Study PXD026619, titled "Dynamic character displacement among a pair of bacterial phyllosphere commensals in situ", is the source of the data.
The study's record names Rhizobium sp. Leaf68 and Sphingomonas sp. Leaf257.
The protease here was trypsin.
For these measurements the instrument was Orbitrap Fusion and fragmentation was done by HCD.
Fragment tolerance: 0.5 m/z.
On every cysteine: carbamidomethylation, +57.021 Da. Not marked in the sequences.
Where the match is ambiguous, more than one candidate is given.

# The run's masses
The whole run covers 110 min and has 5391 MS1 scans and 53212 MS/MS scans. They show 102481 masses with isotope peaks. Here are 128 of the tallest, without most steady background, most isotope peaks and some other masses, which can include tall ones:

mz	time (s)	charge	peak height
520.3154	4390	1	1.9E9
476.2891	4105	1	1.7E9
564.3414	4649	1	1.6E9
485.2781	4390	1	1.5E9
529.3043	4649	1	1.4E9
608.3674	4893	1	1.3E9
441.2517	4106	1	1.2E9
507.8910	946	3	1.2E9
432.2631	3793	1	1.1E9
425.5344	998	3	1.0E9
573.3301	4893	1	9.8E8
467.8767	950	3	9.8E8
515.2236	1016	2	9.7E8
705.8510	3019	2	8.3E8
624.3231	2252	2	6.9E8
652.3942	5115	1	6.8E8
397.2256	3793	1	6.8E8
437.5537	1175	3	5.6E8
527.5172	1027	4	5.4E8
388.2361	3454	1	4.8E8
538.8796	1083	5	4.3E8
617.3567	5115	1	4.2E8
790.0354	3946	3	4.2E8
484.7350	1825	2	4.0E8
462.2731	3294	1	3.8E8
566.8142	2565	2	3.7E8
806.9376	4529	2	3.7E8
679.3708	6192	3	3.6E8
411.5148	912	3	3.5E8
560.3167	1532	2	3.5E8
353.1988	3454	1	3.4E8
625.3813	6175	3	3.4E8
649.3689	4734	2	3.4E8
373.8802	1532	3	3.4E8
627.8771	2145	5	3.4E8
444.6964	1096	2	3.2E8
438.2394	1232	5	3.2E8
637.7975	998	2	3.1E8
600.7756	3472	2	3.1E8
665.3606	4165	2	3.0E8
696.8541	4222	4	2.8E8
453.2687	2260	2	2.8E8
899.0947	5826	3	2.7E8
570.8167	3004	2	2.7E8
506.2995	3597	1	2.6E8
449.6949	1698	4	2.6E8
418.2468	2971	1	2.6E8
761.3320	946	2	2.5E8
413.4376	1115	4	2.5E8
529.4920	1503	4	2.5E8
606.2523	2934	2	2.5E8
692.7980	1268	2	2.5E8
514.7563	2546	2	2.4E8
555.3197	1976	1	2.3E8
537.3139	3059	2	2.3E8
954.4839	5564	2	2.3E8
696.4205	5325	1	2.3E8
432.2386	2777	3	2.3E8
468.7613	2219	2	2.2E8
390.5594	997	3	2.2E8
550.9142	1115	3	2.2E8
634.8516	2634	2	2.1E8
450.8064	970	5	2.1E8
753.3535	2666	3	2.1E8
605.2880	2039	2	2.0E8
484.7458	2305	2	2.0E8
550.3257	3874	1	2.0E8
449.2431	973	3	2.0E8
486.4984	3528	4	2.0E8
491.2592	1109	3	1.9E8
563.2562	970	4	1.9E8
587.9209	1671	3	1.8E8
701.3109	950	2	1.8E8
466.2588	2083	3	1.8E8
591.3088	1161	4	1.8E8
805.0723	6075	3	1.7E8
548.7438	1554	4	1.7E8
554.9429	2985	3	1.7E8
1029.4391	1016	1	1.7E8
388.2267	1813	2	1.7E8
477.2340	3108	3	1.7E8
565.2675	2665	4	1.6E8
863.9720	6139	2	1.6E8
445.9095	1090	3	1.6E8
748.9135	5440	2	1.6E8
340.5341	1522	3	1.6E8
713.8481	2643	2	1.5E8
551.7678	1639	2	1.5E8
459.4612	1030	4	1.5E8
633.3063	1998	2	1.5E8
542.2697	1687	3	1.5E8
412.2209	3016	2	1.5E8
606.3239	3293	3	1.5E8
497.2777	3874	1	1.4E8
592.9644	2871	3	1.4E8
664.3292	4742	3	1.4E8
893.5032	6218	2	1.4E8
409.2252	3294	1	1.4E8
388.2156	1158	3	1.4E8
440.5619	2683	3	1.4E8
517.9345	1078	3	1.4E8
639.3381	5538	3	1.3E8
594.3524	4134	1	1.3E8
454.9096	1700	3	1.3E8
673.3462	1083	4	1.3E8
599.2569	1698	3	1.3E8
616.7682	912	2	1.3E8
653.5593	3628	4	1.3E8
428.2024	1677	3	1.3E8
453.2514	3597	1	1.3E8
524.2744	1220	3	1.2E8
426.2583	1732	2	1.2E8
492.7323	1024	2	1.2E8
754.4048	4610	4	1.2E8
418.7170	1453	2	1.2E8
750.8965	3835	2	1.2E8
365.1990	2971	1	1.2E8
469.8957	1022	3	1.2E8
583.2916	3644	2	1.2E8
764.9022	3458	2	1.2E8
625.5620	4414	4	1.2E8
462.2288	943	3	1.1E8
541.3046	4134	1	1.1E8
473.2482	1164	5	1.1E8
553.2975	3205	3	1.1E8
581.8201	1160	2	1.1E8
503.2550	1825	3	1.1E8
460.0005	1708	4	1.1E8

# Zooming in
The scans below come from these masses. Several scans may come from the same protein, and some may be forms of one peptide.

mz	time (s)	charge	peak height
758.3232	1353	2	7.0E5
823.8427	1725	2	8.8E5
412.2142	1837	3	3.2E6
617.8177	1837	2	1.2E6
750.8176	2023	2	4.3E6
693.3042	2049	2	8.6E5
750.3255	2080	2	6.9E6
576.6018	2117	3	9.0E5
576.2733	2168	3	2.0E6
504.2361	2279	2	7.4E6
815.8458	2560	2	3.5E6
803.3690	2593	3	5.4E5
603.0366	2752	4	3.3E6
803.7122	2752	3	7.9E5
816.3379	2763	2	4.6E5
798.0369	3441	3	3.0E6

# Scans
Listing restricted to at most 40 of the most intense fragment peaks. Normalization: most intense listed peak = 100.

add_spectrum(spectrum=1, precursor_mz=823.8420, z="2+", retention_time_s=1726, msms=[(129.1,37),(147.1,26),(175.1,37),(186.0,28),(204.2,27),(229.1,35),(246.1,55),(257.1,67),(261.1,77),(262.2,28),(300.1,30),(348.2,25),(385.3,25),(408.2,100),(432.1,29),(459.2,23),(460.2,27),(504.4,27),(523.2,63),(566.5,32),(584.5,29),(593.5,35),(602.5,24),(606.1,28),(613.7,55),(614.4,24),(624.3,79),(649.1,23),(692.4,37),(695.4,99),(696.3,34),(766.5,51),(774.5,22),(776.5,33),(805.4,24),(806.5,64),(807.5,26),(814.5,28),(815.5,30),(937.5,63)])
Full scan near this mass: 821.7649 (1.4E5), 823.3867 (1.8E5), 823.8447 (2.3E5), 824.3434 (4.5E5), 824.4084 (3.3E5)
Potential peptides:
1) MNTDTM(ox)NGAATDFGGK 0.90
2) M(ox)NTDTMNGAATDFGGK 0.05
Identified fragments (first sequence): 408.2 (y4) | 695.4 (y7) | 624.3 (y6) | 261.1 (y3) | 937.5 (y10) | 523.2 (y5) | 246.1 (b2) | 766.5 (y8) | 129.1 (y1-H2O) | 593.5 (y12++) | 229.1 (b2-NH3) | 696.3 (y7 M+1) | 186.0 (y2-H2O) | 204.2 (y2) | 460.2 (y10-H2O++) | 147.1 (y1) | 805.4 (y9-H2O)

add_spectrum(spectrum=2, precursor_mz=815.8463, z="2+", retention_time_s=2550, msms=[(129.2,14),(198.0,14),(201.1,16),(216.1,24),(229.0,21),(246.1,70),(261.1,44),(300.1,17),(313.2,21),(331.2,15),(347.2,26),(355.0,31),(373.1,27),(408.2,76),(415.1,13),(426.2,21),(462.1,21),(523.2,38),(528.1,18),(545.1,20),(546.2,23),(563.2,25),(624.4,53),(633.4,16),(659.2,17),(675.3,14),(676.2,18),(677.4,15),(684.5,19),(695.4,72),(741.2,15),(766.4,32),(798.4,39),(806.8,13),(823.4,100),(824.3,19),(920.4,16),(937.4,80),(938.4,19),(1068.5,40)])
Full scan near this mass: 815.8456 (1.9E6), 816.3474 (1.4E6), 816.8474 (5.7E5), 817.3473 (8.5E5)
Compared with scan 1, the neutral mass is about 15.99 Da lighter. Shared peaks include scan 1's b2, y3, y4, y5, y6, y7, y8 and y10.
Potential peptides:
1) MNTDTMNGAATDFGGK 0.99
Identified fragments: 823.4 (y9) | 937.4 (y10) | 408.2 (y4) | 695.4 (y7) | 246.1 (b2) | 624.4 (y6) | 261.1 (y3) | 1068.5 (y11) | 523.2 (y5) | 766.4 (y8) | 347.2 (b3) | 563.2 (b5) | 546.2 (b5-NH3) | 229.0 (b2-NH3) | 462.1 (b4) | 545.1 (b5-H2O) | 824.3 (y9 M+1) | 684.5 (y14-H2O++) | 938.4 (y10 M+1) | 676.2 (b6-H2O) | 920.4 (y10-NH3) | 806.8 (parent-H2O++)

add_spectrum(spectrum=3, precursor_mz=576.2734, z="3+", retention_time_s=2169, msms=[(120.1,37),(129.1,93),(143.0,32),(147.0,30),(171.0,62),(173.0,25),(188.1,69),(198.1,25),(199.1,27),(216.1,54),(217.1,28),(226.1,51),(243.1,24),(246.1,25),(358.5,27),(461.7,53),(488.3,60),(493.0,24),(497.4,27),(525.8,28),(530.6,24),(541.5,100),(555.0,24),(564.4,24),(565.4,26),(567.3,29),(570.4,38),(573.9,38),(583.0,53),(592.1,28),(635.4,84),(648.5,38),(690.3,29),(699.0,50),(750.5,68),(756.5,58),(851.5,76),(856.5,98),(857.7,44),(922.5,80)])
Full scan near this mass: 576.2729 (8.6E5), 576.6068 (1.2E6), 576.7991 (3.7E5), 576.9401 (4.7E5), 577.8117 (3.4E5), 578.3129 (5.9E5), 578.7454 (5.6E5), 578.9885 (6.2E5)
Potential peptides:
1) NTDTMNGAATDFGGKVK 0.99
Identified fragments: 129.1 (y1-H2O) | 635.4 (y6) | 922.5 (y9) | 851.5 (y8) | 188.1 (a2) | 750.5 (y7) | 488.3 (y5) | 756.5 (y15++) | 216.1 (b2) | 583.0 (y12++) | 461.7 (y9++) | 699.0 (y14++) | 570.4 (parent-H2O+++) | 648.5 (y13++) | 120.1 (immonium F) | 147.0 (y1) | 525.8 (y11++) | 199.1 (b2-NH3) | 497.4 (y10++) | 246.1 (y2) | 198.1 (b2-H2O)

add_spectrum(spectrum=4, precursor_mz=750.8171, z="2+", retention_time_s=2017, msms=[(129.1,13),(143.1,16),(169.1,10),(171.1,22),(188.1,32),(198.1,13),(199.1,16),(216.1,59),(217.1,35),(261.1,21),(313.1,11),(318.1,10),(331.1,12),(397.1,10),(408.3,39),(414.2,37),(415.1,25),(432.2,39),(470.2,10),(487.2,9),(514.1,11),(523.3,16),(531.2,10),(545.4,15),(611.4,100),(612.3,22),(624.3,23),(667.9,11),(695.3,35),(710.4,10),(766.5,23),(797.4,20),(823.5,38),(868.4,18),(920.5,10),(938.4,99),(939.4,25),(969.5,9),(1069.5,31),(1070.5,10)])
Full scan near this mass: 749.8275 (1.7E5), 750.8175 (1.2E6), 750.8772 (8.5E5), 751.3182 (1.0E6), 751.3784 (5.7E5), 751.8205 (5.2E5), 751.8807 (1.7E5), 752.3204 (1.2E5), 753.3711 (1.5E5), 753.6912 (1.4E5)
Relative to scan 2, the neutral mass is about 130.06 Da lighter. Recurring here: that scan's y3, y4, y5, y6, y7, y8 and y9. Moved by the same mass: that scan's y11 to 938.4 (y10 here).
Potential peptides:
1) NTDTMN(deam)GAATDFGGK 0.99
Identified fragments: 938.4 (y10) | 216.1 (b2) | 408.3 (y4) | 432.2 (b4) | 823.5 (y9) | 414.2 (b4-H2O) | 695.3 (y7) | 188.1 (a2) | 1069.5 (y11) | 939.4 (y10 M+1) | 624.3 (y6) | 766.5 (y8) | 261.1 (y3) | 199.1 (b2-NH3) | 523.3 (y5) | 198.1 (b2-H2O) | 129.1 (y1-H2O) | 331.1 (b3) | 313.1 (b3-H2O) | 920.5 (y10-H2O) | 470.2 (y10++) | 1070.5 (y11 M+1)

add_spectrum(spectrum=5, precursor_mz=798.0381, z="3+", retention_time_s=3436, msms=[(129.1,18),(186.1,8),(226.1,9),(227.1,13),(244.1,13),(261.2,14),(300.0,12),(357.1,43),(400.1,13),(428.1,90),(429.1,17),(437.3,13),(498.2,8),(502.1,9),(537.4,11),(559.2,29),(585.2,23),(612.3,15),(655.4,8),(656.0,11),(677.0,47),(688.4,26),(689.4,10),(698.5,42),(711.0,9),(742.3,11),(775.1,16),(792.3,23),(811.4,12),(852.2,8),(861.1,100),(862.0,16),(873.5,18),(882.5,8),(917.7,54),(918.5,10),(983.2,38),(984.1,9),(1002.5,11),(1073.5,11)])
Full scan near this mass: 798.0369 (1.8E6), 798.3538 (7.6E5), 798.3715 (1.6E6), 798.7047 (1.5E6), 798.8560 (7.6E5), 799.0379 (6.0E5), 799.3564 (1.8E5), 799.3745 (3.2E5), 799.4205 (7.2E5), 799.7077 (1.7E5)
Potential peptides:
1) (pyro)-QGMGAMLGDKSMEAEGKGEQLGGK 0.99
Identified fragments: 861.1 (y17++) | 428.1 (b5) | 917.7 (y18++) | 357.1 (b4) | 698.5 (y21+++) | 983.2 (y19++) | 559.2 (b6) | 688.4 (y7) | 792.3 (parent-H2O+++) | 129.1 (y1-H2O) | 873.5 (y9) | 429.1 (b5 M+1) | 775.1 (y15++) | 612.3 (y18+++) | 261.2 (y3) | 244.1 (y3-NH3) | 437.3 (y9++) | 400.1 (a5) | 300.0 (b3) | 1073.5 (y11) | 742.3 (y22+++) | 537.4 (y11++) | 656.0 (y19+++) | 1002.5 (y10) | 689.4 (y7 M+1) | 711.0 (y14++) | 186.1 (y2-H2O)

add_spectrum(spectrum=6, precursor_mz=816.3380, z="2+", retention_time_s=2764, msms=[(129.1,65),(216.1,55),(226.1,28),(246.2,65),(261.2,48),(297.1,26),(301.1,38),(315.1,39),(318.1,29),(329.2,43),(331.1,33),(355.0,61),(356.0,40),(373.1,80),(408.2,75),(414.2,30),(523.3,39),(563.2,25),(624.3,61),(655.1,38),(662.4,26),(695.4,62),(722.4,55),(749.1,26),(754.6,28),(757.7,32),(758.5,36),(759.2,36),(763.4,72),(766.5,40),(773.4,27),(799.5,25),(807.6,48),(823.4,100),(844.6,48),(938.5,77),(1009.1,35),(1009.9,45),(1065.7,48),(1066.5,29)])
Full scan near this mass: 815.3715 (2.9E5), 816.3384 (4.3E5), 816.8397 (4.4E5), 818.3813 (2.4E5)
Relative to scan 2, this peptide measures about 0.98 Da heavier. The peaks in common include scan 2's b5, y3, y4, y5, y6, y7, y8 and y9.
Potential peptides:
1) MNTDTMN(deam)GAATDFGGK 0.99
Identified fragments: 823.4 (y9) | 938.5 (y10) | 408.2 (y4) | 129.1 (y1-H2O) | 246.2 (b2) | 695.4 (y7) | 624.3 (y6) | 807.6 (parent-H2O++) | 261.2 (y3) | 329.2 (b3-H2O) | 766.5 (y8) | 523.3 (y5) | 563.2 (b5)

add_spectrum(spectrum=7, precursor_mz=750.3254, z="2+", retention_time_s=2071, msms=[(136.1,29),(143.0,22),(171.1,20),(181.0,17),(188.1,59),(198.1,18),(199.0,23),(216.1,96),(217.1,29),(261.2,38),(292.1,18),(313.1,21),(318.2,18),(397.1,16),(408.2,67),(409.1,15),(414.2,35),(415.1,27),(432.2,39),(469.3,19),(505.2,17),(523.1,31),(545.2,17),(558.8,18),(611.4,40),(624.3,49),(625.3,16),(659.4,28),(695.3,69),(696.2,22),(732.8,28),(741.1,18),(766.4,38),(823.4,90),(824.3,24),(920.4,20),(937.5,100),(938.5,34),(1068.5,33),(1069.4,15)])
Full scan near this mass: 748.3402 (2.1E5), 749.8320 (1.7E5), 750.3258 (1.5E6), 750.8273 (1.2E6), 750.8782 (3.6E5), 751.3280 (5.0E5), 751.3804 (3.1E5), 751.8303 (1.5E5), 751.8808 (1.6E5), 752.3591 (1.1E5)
Relative to scan 4, the neutral mass is about 0.98 Da lighter. Shared peaks include that scan's b4, y3, y4, y5, y6, y7, y8 and y9.
Potential peptides:
1) NTDTMNGAATDFGGK 0.99
Identified fragments: 937.5 (y10) | 216.1 (b2) | 823.4 (y9) | 695.3 (y7) | 408.2 (y4) | 188.1 (a2) | 624.3 (y6) | 432.2 (b4) | 261.2 (y3) | 766.4 (y8) | 414.2 (b4-H2O) | 938.5 (y10 M+1) | 1068.5 (y11) | 523.1 (y5) | 824.3 (y9 M+1) | 199.0 (b2-NH3) | 696.2 (y7 M+1) | 313.1 (b3-H2O) | 920.4 (y10-NH3) | 469.3 (y10++) | 198.1 (b2-H2O) | 505.2 (y5-H2O) | 545.2 (b5-H2O) | 625.3 (y6 M+1) | 409.1 (y4 M+1) | 1069.4 (y11 M+1)

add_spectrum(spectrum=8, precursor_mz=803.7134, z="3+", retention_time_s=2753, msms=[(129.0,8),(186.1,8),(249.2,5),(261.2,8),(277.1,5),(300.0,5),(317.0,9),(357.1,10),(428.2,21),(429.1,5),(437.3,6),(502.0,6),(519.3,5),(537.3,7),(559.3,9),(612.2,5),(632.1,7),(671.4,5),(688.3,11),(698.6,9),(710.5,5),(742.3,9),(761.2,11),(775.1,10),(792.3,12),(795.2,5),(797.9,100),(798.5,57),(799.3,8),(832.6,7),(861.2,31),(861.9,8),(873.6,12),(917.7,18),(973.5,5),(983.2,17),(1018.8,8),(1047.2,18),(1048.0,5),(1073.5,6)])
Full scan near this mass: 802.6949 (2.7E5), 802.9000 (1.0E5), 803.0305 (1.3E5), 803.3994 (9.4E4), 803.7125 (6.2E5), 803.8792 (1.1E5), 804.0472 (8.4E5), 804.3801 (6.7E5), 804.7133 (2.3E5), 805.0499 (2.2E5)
Against scan 5, this peptide measures about 17.03 Da heavier. Shared peaks include scan 5's y11, y11++, y15++, y18++, y18+++, y19++, y21+++ and y22+++. Moved by the same mass: that scan's b3 to 317.0.
Potential peptides:
1) QGMGAMLGDKSMEAEGKGEQLGGK 0.99
Identified fragments: 861.2 (y17++ or b9) | 428.2 (b5-NH3) | 1047.2 (y21++) | 917.7 (y18++) | 983.2 (y19++) | 873.6 (y9) | 688.3 (y7) | 761.2 (y23+++) | 775.1 (y15++) | 357.1 (b4-NH3 or y4-NH3) | 742.3 (y22+++) | 317.0 (b3) | 698.6 (y21+++) | 559.3 (b6-NH3) | 129.0 (y1-H2O) | 261.2 (y3) | 537.3 (y11++) | 832.6 (y16++) | 1073.5 (y11) | 502.0 (y10++) | 437.3 (y9++) | 300.0 (b3-NH3) | 612.2 (y18+++) | 429.1 (b5-NH3 M+1)

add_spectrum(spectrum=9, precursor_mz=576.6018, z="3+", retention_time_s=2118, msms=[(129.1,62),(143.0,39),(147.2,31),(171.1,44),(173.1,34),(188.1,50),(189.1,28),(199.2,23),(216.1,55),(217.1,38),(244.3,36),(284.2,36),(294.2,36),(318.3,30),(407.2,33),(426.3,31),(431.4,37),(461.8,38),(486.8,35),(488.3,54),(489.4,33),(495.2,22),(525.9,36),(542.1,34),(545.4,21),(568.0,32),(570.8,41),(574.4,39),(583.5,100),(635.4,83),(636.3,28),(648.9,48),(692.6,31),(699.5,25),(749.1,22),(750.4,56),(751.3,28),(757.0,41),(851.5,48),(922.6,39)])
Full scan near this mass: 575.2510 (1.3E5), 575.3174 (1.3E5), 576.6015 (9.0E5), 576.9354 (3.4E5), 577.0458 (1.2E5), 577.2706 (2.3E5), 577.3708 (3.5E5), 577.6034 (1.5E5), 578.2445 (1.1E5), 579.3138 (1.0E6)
Against scan 3, this peptide measures about 0.99 Da heavier. The peaks in common include scan 3's y5, y6, y7, y8, y9, y9++, y11++ and y13++.
Potential peptides:
1) NTDTMN(deam)GAATDFGGKVK 0.95
Identified fragments: 583.5 (y12++) | 635.4 (y6) | 129.1 (y1-H2O) | 750.4 (y7) | 216.1 (b2) | 488.3 (y5) | 188.1 (a2) | 851.5 (y8) | 648.9 (y13++) | 570.8 (parent-H2O+++) | 757.0 (y15++) | 922.6 (y9) | 461.8 (y9++) | 431.4 (y4) | 525.9 (y11++) | 426.3 (y8++) | 147.2 (y1) | 318.3 (y6++) | 751.3 (y7 M+1) | 636.3 (y6 M+1) | 699.5 (y14++) | 199.2 (b2-NH3)

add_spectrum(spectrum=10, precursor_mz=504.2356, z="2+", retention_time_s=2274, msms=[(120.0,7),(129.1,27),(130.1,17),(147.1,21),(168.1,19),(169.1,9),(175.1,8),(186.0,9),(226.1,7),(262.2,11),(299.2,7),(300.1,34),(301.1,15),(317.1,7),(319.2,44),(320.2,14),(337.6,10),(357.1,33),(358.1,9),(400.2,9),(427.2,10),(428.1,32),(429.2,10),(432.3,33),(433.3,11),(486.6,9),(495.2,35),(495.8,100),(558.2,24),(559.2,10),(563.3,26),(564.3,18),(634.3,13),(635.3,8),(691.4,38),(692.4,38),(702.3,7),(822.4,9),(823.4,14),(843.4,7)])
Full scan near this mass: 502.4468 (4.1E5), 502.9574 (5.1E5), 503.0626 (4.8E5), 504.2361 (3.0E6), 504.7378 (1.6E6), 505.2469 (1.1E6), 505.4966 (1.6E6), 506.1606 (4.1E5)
Potential peptides:
1) QGMGAMLGDK 0.99
Identified fragments: 319.2 (y3) | 691.4 (y7) | 495.2 (parent-H2O++) | 300.1 (b3-NH3) | 432.3 (y4) | 357.1 (b4-NH3) | 428.1 (b5-NH3) | 129.1 (y1-H2O) | 563.3 (y5) | 558.2 (b6-H2O) | 147.1 (y1) | 168.1 (b2-H2O) | 634.3 (y6) | 433.3 (y4 M+1) | 262.2 (y2) | 427.2 (b5-H2O) | 429.2 (b5-NH3 M+1) | 358.1 (b4-NH3 M+1) | 186.0 (b2) | 822.4 (y8) | 299.2 (b3-H2O) | 843.4 (b9-H2O) | 317.1 (b3)

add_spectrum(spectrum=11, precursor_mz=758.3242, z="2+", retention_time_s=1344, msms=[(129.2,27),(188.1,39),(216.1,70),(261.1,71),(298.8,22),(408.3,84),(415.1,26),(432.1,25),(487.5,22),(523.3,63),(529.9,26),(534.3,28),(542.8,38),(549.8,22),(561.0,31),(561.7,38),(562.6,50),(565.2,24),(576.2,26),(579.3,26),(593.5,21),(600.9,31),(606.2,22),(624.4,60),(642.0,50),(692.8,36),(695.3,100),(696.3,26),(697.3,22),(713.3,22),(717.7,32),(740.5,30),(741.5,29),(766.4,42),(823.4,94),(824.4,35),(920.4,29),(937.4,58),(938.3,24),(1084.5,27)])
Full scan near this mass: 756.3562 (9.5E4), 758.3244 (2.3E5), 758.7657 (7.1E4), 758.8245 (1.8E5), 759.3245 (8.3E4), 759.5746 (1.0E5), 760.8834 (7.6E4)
Relative to scan 7, this peptide measures about 16.00 Da heavier. The peaks in common include that scan's y3, y4, y5, y6, y7, y8, y9 and y10. Moved by the same mass: scan 7's y11 to 1084.5.
Potential peptides:
1) NTDTM(ox)NGAATDFGGK 0.99
Identified fragments: 695.3 (y7) | 823.4 (y9) | 408.3 (y4) | 261.1 (y3) | 216.1 (b2) | 523.3 (y5) | 624.4 (y6) | 937.4 (y10) | 766.4 (y8) | 188.1 (a2) | 542.8 (y11++) | 824.4 (y9 M+1) | 920.4 (y10-NH3) | 1084.5 (y11) | 129.2 (y1-H2O) | 579.3 (b5) | 415.1 (b4-NH3) | 696.3 (y7 M+1) | 432.1 (b4) | 938.3 (y10 M+1) | 593.5 (y12++)

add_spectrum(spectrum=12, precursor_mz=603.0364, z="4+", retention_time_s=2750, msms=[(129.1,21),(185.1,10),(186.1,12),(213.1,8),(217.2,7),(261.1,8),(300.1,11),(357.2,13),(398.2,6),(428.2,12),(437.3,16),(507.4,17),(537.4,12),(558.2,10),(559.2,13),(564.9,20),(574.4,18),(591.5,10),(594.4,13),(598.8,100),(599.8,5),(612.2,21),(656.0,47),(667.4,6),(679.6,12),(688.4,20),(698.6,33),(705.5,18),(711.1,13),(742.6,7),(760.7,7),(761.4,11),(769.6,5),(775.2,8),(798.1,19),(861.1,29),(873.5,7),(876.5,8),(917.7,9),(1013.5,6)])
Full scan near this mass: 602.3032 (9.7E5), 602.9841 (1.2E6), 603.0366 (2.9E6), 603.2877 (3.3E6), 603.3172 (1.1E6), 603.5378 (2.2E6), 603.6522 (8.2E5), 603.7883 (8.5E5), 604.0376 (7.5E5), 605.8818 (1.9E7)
The same neutral mass as scan 8, in a different charge state and at about the same time. Shared peaks include scan 8's y9, y9++, y11++, y15++, y18++, y18+++, y21+++ and y23+++.
Potential peptides:
1) QGMGAMLGDKSMEAEGKGEQLGGK 0.99
Identified fragments: 598.8 (parent-H2O++++) | 656.0 (y19+++) | 698.6 (y21+++) | 861.1 (y17++) | 129.1 (y1-H2O) | 612.2 (y18+++) | 688.4 (y7) | 574.4 (y17+++) | 437.3 (y9++) | 711.1 (y14++) | 357.2 (b4-NH3 or y4-NH3) | 559.2 (b6-NH3) | 537.4 (y11++) | 428.2 (b5-NH3) | 186.1 (b2) | 679.6 (y20+++ or b20+++) | 300.1 (b3-NH3) | 761.4 (y23+++) | 558.2 (b6-H2O) | 917.7 (y18++) | 261.1 (y3) | 775.2 (y15++) | 873.5 (y9) | 667.4 (y13++)

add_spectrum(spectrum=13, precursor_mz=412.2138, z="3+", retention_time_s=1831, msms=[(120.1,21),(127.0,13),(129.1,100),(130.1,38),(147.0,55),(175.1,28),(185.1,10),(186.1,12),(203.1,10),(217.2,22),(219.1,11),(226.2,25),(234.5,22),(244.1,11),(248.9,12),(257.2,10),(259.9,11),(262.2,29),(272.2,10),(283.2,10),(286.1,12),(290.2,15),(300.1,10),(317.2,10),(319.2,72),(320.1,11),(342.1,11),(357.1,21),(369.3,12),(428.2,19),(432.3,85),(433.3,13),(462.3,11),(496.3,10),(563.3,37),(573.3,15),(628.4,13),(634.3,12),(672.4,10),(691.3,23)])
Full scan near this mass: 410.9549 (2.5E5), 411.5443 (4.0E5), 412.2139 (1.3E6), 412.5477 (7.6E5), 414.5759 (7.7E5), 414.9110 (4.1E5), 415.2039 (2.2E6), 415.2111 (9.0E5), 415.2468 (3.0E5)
Against scan 10, the neutral mass is about 227.16 Da heavier. The peaks in common include that scan's y1, y2, y3, y4, y5, y6 and y7.
Potential peptides:
1) VKQGMGAMLGDK 0.99
Identified fragments: 129.1 (y1-H2O) | 432.3 (y4) | 319.2 (y3) | 147.0 (y1) | 563.3 (y5) | 262.2 (y2) | 691.3 (y7) | 433.3 (y4 M+1) | 634.3 (y6) | 244.1 (y2-H2O) | 672.4 (b7)

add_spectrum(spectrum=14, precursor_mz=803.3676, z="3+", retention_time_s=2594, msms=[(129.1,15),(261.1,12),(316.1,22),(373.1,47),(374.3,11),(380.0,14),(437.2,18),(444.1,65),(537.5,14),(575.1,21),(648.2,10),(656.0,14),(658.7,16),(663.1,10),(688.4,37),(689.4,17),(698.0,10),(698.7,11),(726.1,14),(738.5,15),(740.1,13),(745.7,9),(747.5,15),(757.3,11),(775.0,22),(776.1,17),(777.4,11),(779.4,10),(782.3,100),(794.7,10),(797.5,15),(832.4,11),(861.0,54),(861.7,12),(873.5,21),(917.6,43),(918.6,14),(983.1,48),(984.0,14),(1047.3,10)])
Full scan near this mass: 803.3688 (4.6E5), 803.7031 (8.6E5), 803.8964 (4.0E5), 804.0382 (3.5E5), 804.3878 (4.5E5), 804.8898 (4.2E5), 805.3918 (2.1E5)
Against scan 5, the neutral mass is about 15.99 Da heavier. Shared peaks include scan 5's y9, y9++, y11++, y15++, y18++, y19++, y19+++ and y21+++. Moved by the same mass, divided by the ion's charge: that scan's b3 to 316.1, b4 to 373.1, b5 to 444.1, b6 to 575.1, y22+++ to 747.5.
Potential peptides:
1) (pyro)-QGM(ox)GAMLGDKSMEAEGKGEQLGGK 0.99
Identified fragments: 444.1 (b5) | 861.0 (y17++ or b17++) | 983.1 (y19++) | 373.1 (b4) | 917.6 (y18++) | 688.4 (y7) | 775.0 (y15++) | 316.1 (b3) | 873.5 (y9) | 575.1 (b6) | 437.2 (y9++) | 689.4 (y7 M+1) | 747.5 (y22+++) | 129.1 (y1-H2O) | 656.0 (y19+++) | 537.5 (y11++) | 261.1 (y3) | 832.4 (y16++) | 698.7 (y21+++) | 374.3 (y4) | 1047.3 (y21++)

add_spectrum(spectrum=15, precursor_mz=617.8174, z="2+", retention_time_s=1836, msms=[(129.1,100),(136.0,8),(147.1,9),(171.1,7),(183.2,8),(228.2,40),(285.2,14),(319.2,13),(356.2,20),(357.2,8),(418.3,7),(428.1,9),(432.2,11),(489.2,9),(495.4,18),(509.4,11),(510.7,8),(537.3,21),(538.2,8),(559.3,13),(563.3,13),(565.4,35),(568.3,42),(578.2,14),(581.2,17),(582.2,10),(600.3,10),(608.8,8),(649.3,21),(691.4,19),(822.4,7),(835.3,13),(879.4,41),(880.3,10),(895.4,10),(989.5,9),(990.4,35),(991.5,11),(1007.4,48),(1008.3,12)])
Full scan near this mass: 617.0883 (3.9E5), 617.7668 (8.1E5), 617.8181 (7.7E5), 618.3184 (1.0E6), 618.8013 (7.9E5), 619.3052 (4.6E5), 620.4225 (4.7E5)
Same neutral mass as scan 13, in a different charge state and at about the same time. Recurring here: that scan's y1, y3, y4, y5 and y7.
Potential peptides:
1) VKQGMGAMLGDK 0.99
Identified fragments: 129.1 (y1-H2O) | 1007.4 (y10) | 568.3 (y11++) | 879.4 (y9) | 228.2 (b2) | 990.4 (y10-NH3) | 356.2 (b3) | 691.4 (y7) | 495.4 (y10-H2O++) | 319.2 (y3) | 559.3 (y11-H2O++) | 563.3 (y5) | 1008.3 (y10 M+1) | 991.5 (y10-NH3 M+1) | 432.2 (y4) | 880.3 (y9 M+1) | 989.5 (y10-H2O) | 147.1 (y1) | 608.8 (parent-H2O++) | 822.4 (y8)

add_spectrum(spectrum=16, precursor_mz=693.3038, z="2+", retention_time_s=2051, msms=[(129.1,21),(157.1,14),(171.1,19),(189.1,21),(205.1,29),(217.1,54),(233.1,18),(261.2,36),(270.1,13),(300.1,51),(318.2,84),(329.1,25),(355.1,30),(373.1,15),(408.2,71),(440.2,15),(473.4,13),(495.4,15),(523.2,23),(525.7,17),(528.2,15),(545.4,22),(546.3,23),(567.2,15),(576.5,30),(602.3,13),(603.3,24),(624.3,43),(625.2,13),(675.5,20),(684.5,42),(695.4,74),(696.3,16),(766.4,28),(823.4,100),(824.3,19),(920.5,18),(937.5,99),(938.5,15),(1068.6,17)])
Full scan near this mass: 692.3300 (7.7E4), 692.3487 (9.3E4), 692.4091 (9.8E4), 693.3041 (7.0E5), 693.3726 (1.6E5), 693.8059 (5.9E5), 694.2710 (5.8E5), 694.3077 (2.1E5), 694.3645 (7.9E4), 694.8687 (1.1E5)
Relative to scan 7, the neutral mass is about 114.04 Da lighter. The peaks in common include that scan's y4, y5, y6, y7, y8, y9, y10 and y11. Shifted by that mass: that scan's b4 to 318.2 (b3 here).
Potential peptides:
1) TDTMNGAATDFGGK 0.99
Identified fragments: 823.4 (y9) | 937.5 (y10) | 318.2 (b3) | 695.4 (y7) | 408.2 (y4) | 217.1 (b2) | 300.1 (b3-H2O) | 624.3 (y6) | 684.5 (parent-H2O++) | 261.2 (y3) | 766.4 (y8) | 603.3 (b6-NH3) | 523.2 (y5) | 546.3 (b5-NH3) | 189.1 (a2) | 129.1 (y1-H2O) | 824.3 (y9 M+1) | 920.5 (y10-NH3) | 525.7 (y11-H2O++) | 1068.6 (y11) | 696.3 (y7 M+1) | 938.5 (y10 M+1) | 602.3 (b6-H2O) | 625.2 (y6 M+1)

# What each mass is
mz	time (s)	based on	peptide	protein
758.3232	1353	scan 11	NTDTM(ox)NGAATDFGGK	CsbD family protein (A0ABU5LMS8)
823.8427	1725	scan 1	MNTDTM(ox)NGAATDFGGK (site uncertain)	CsbD family protein (A0ABU5LMS8)
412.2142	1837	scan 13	VKQGMGAMLGDK	CsbD family protein (A0ABU5LMS8)
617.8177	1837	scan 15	VKQGMGAMLGDK	CsbD family protein (A0ABU5LMS8)
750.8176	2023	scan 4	NTDTMN(deam)GAATDFGGK	CsbD family protein (A0ABU5LMS8)
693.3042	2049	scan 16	TDTMNGAATDFGGK	CsbD family protein (A0ABU5LMS8)
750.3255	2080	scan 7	NTDTMNGAATDFGGK	CsbD family protein (A0ABU5LMS8)
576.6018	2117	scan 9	NTDTMN(deam)GAATDFGGKVK	CsbD family protein (A0ABU5LMS8)
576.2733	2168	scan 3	NTDTMNGAATDFGGKVK	CsbD family protein (A0ABU5LMS8)
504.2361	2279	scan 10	QGMGAMLGDK	CsbD family protein (A0ABU5LMS8)
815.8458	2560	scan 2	MNTDTMNGAATDFGGK	CsbD family protein (A0ABU5LMS8)
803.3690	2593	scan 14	(pyro)-QGM(ox)GAMLGDKSMEAEGKGEQLGGK	CsbD family protein (A0ABU5LMS8)
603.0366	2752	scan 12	QGMGAMLGDKSMEAEGKGEQLGGK	CsbD family protein (A0ABU5LMS8)
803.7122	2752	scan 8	QGMGAMLGDKSMEAEGKGEQLGGK	CsbD family protein (A0ABU5LMS8)
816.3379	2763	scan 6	MNTDTMN(deam)GAATDFGGK	CsbD family protein (A0ABU5LMS8)
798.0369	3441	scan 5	(pyro)-QGMGAMLGDKSMEAEGKGEQLGGK	CsbD family protein (A0ABU5LMS8)

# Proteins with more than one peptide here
- Scans 1, 2, 3, 4, 5, 6, 7, 8, 9, 10, 11, 12, 13, 14, 15 and 16: 7 peptides of CsbD family protein (N4G62_04240, A0ABU5LMS8, Sphingomonas sanguinis). These scans cover residues 1-42 of its 94 residues.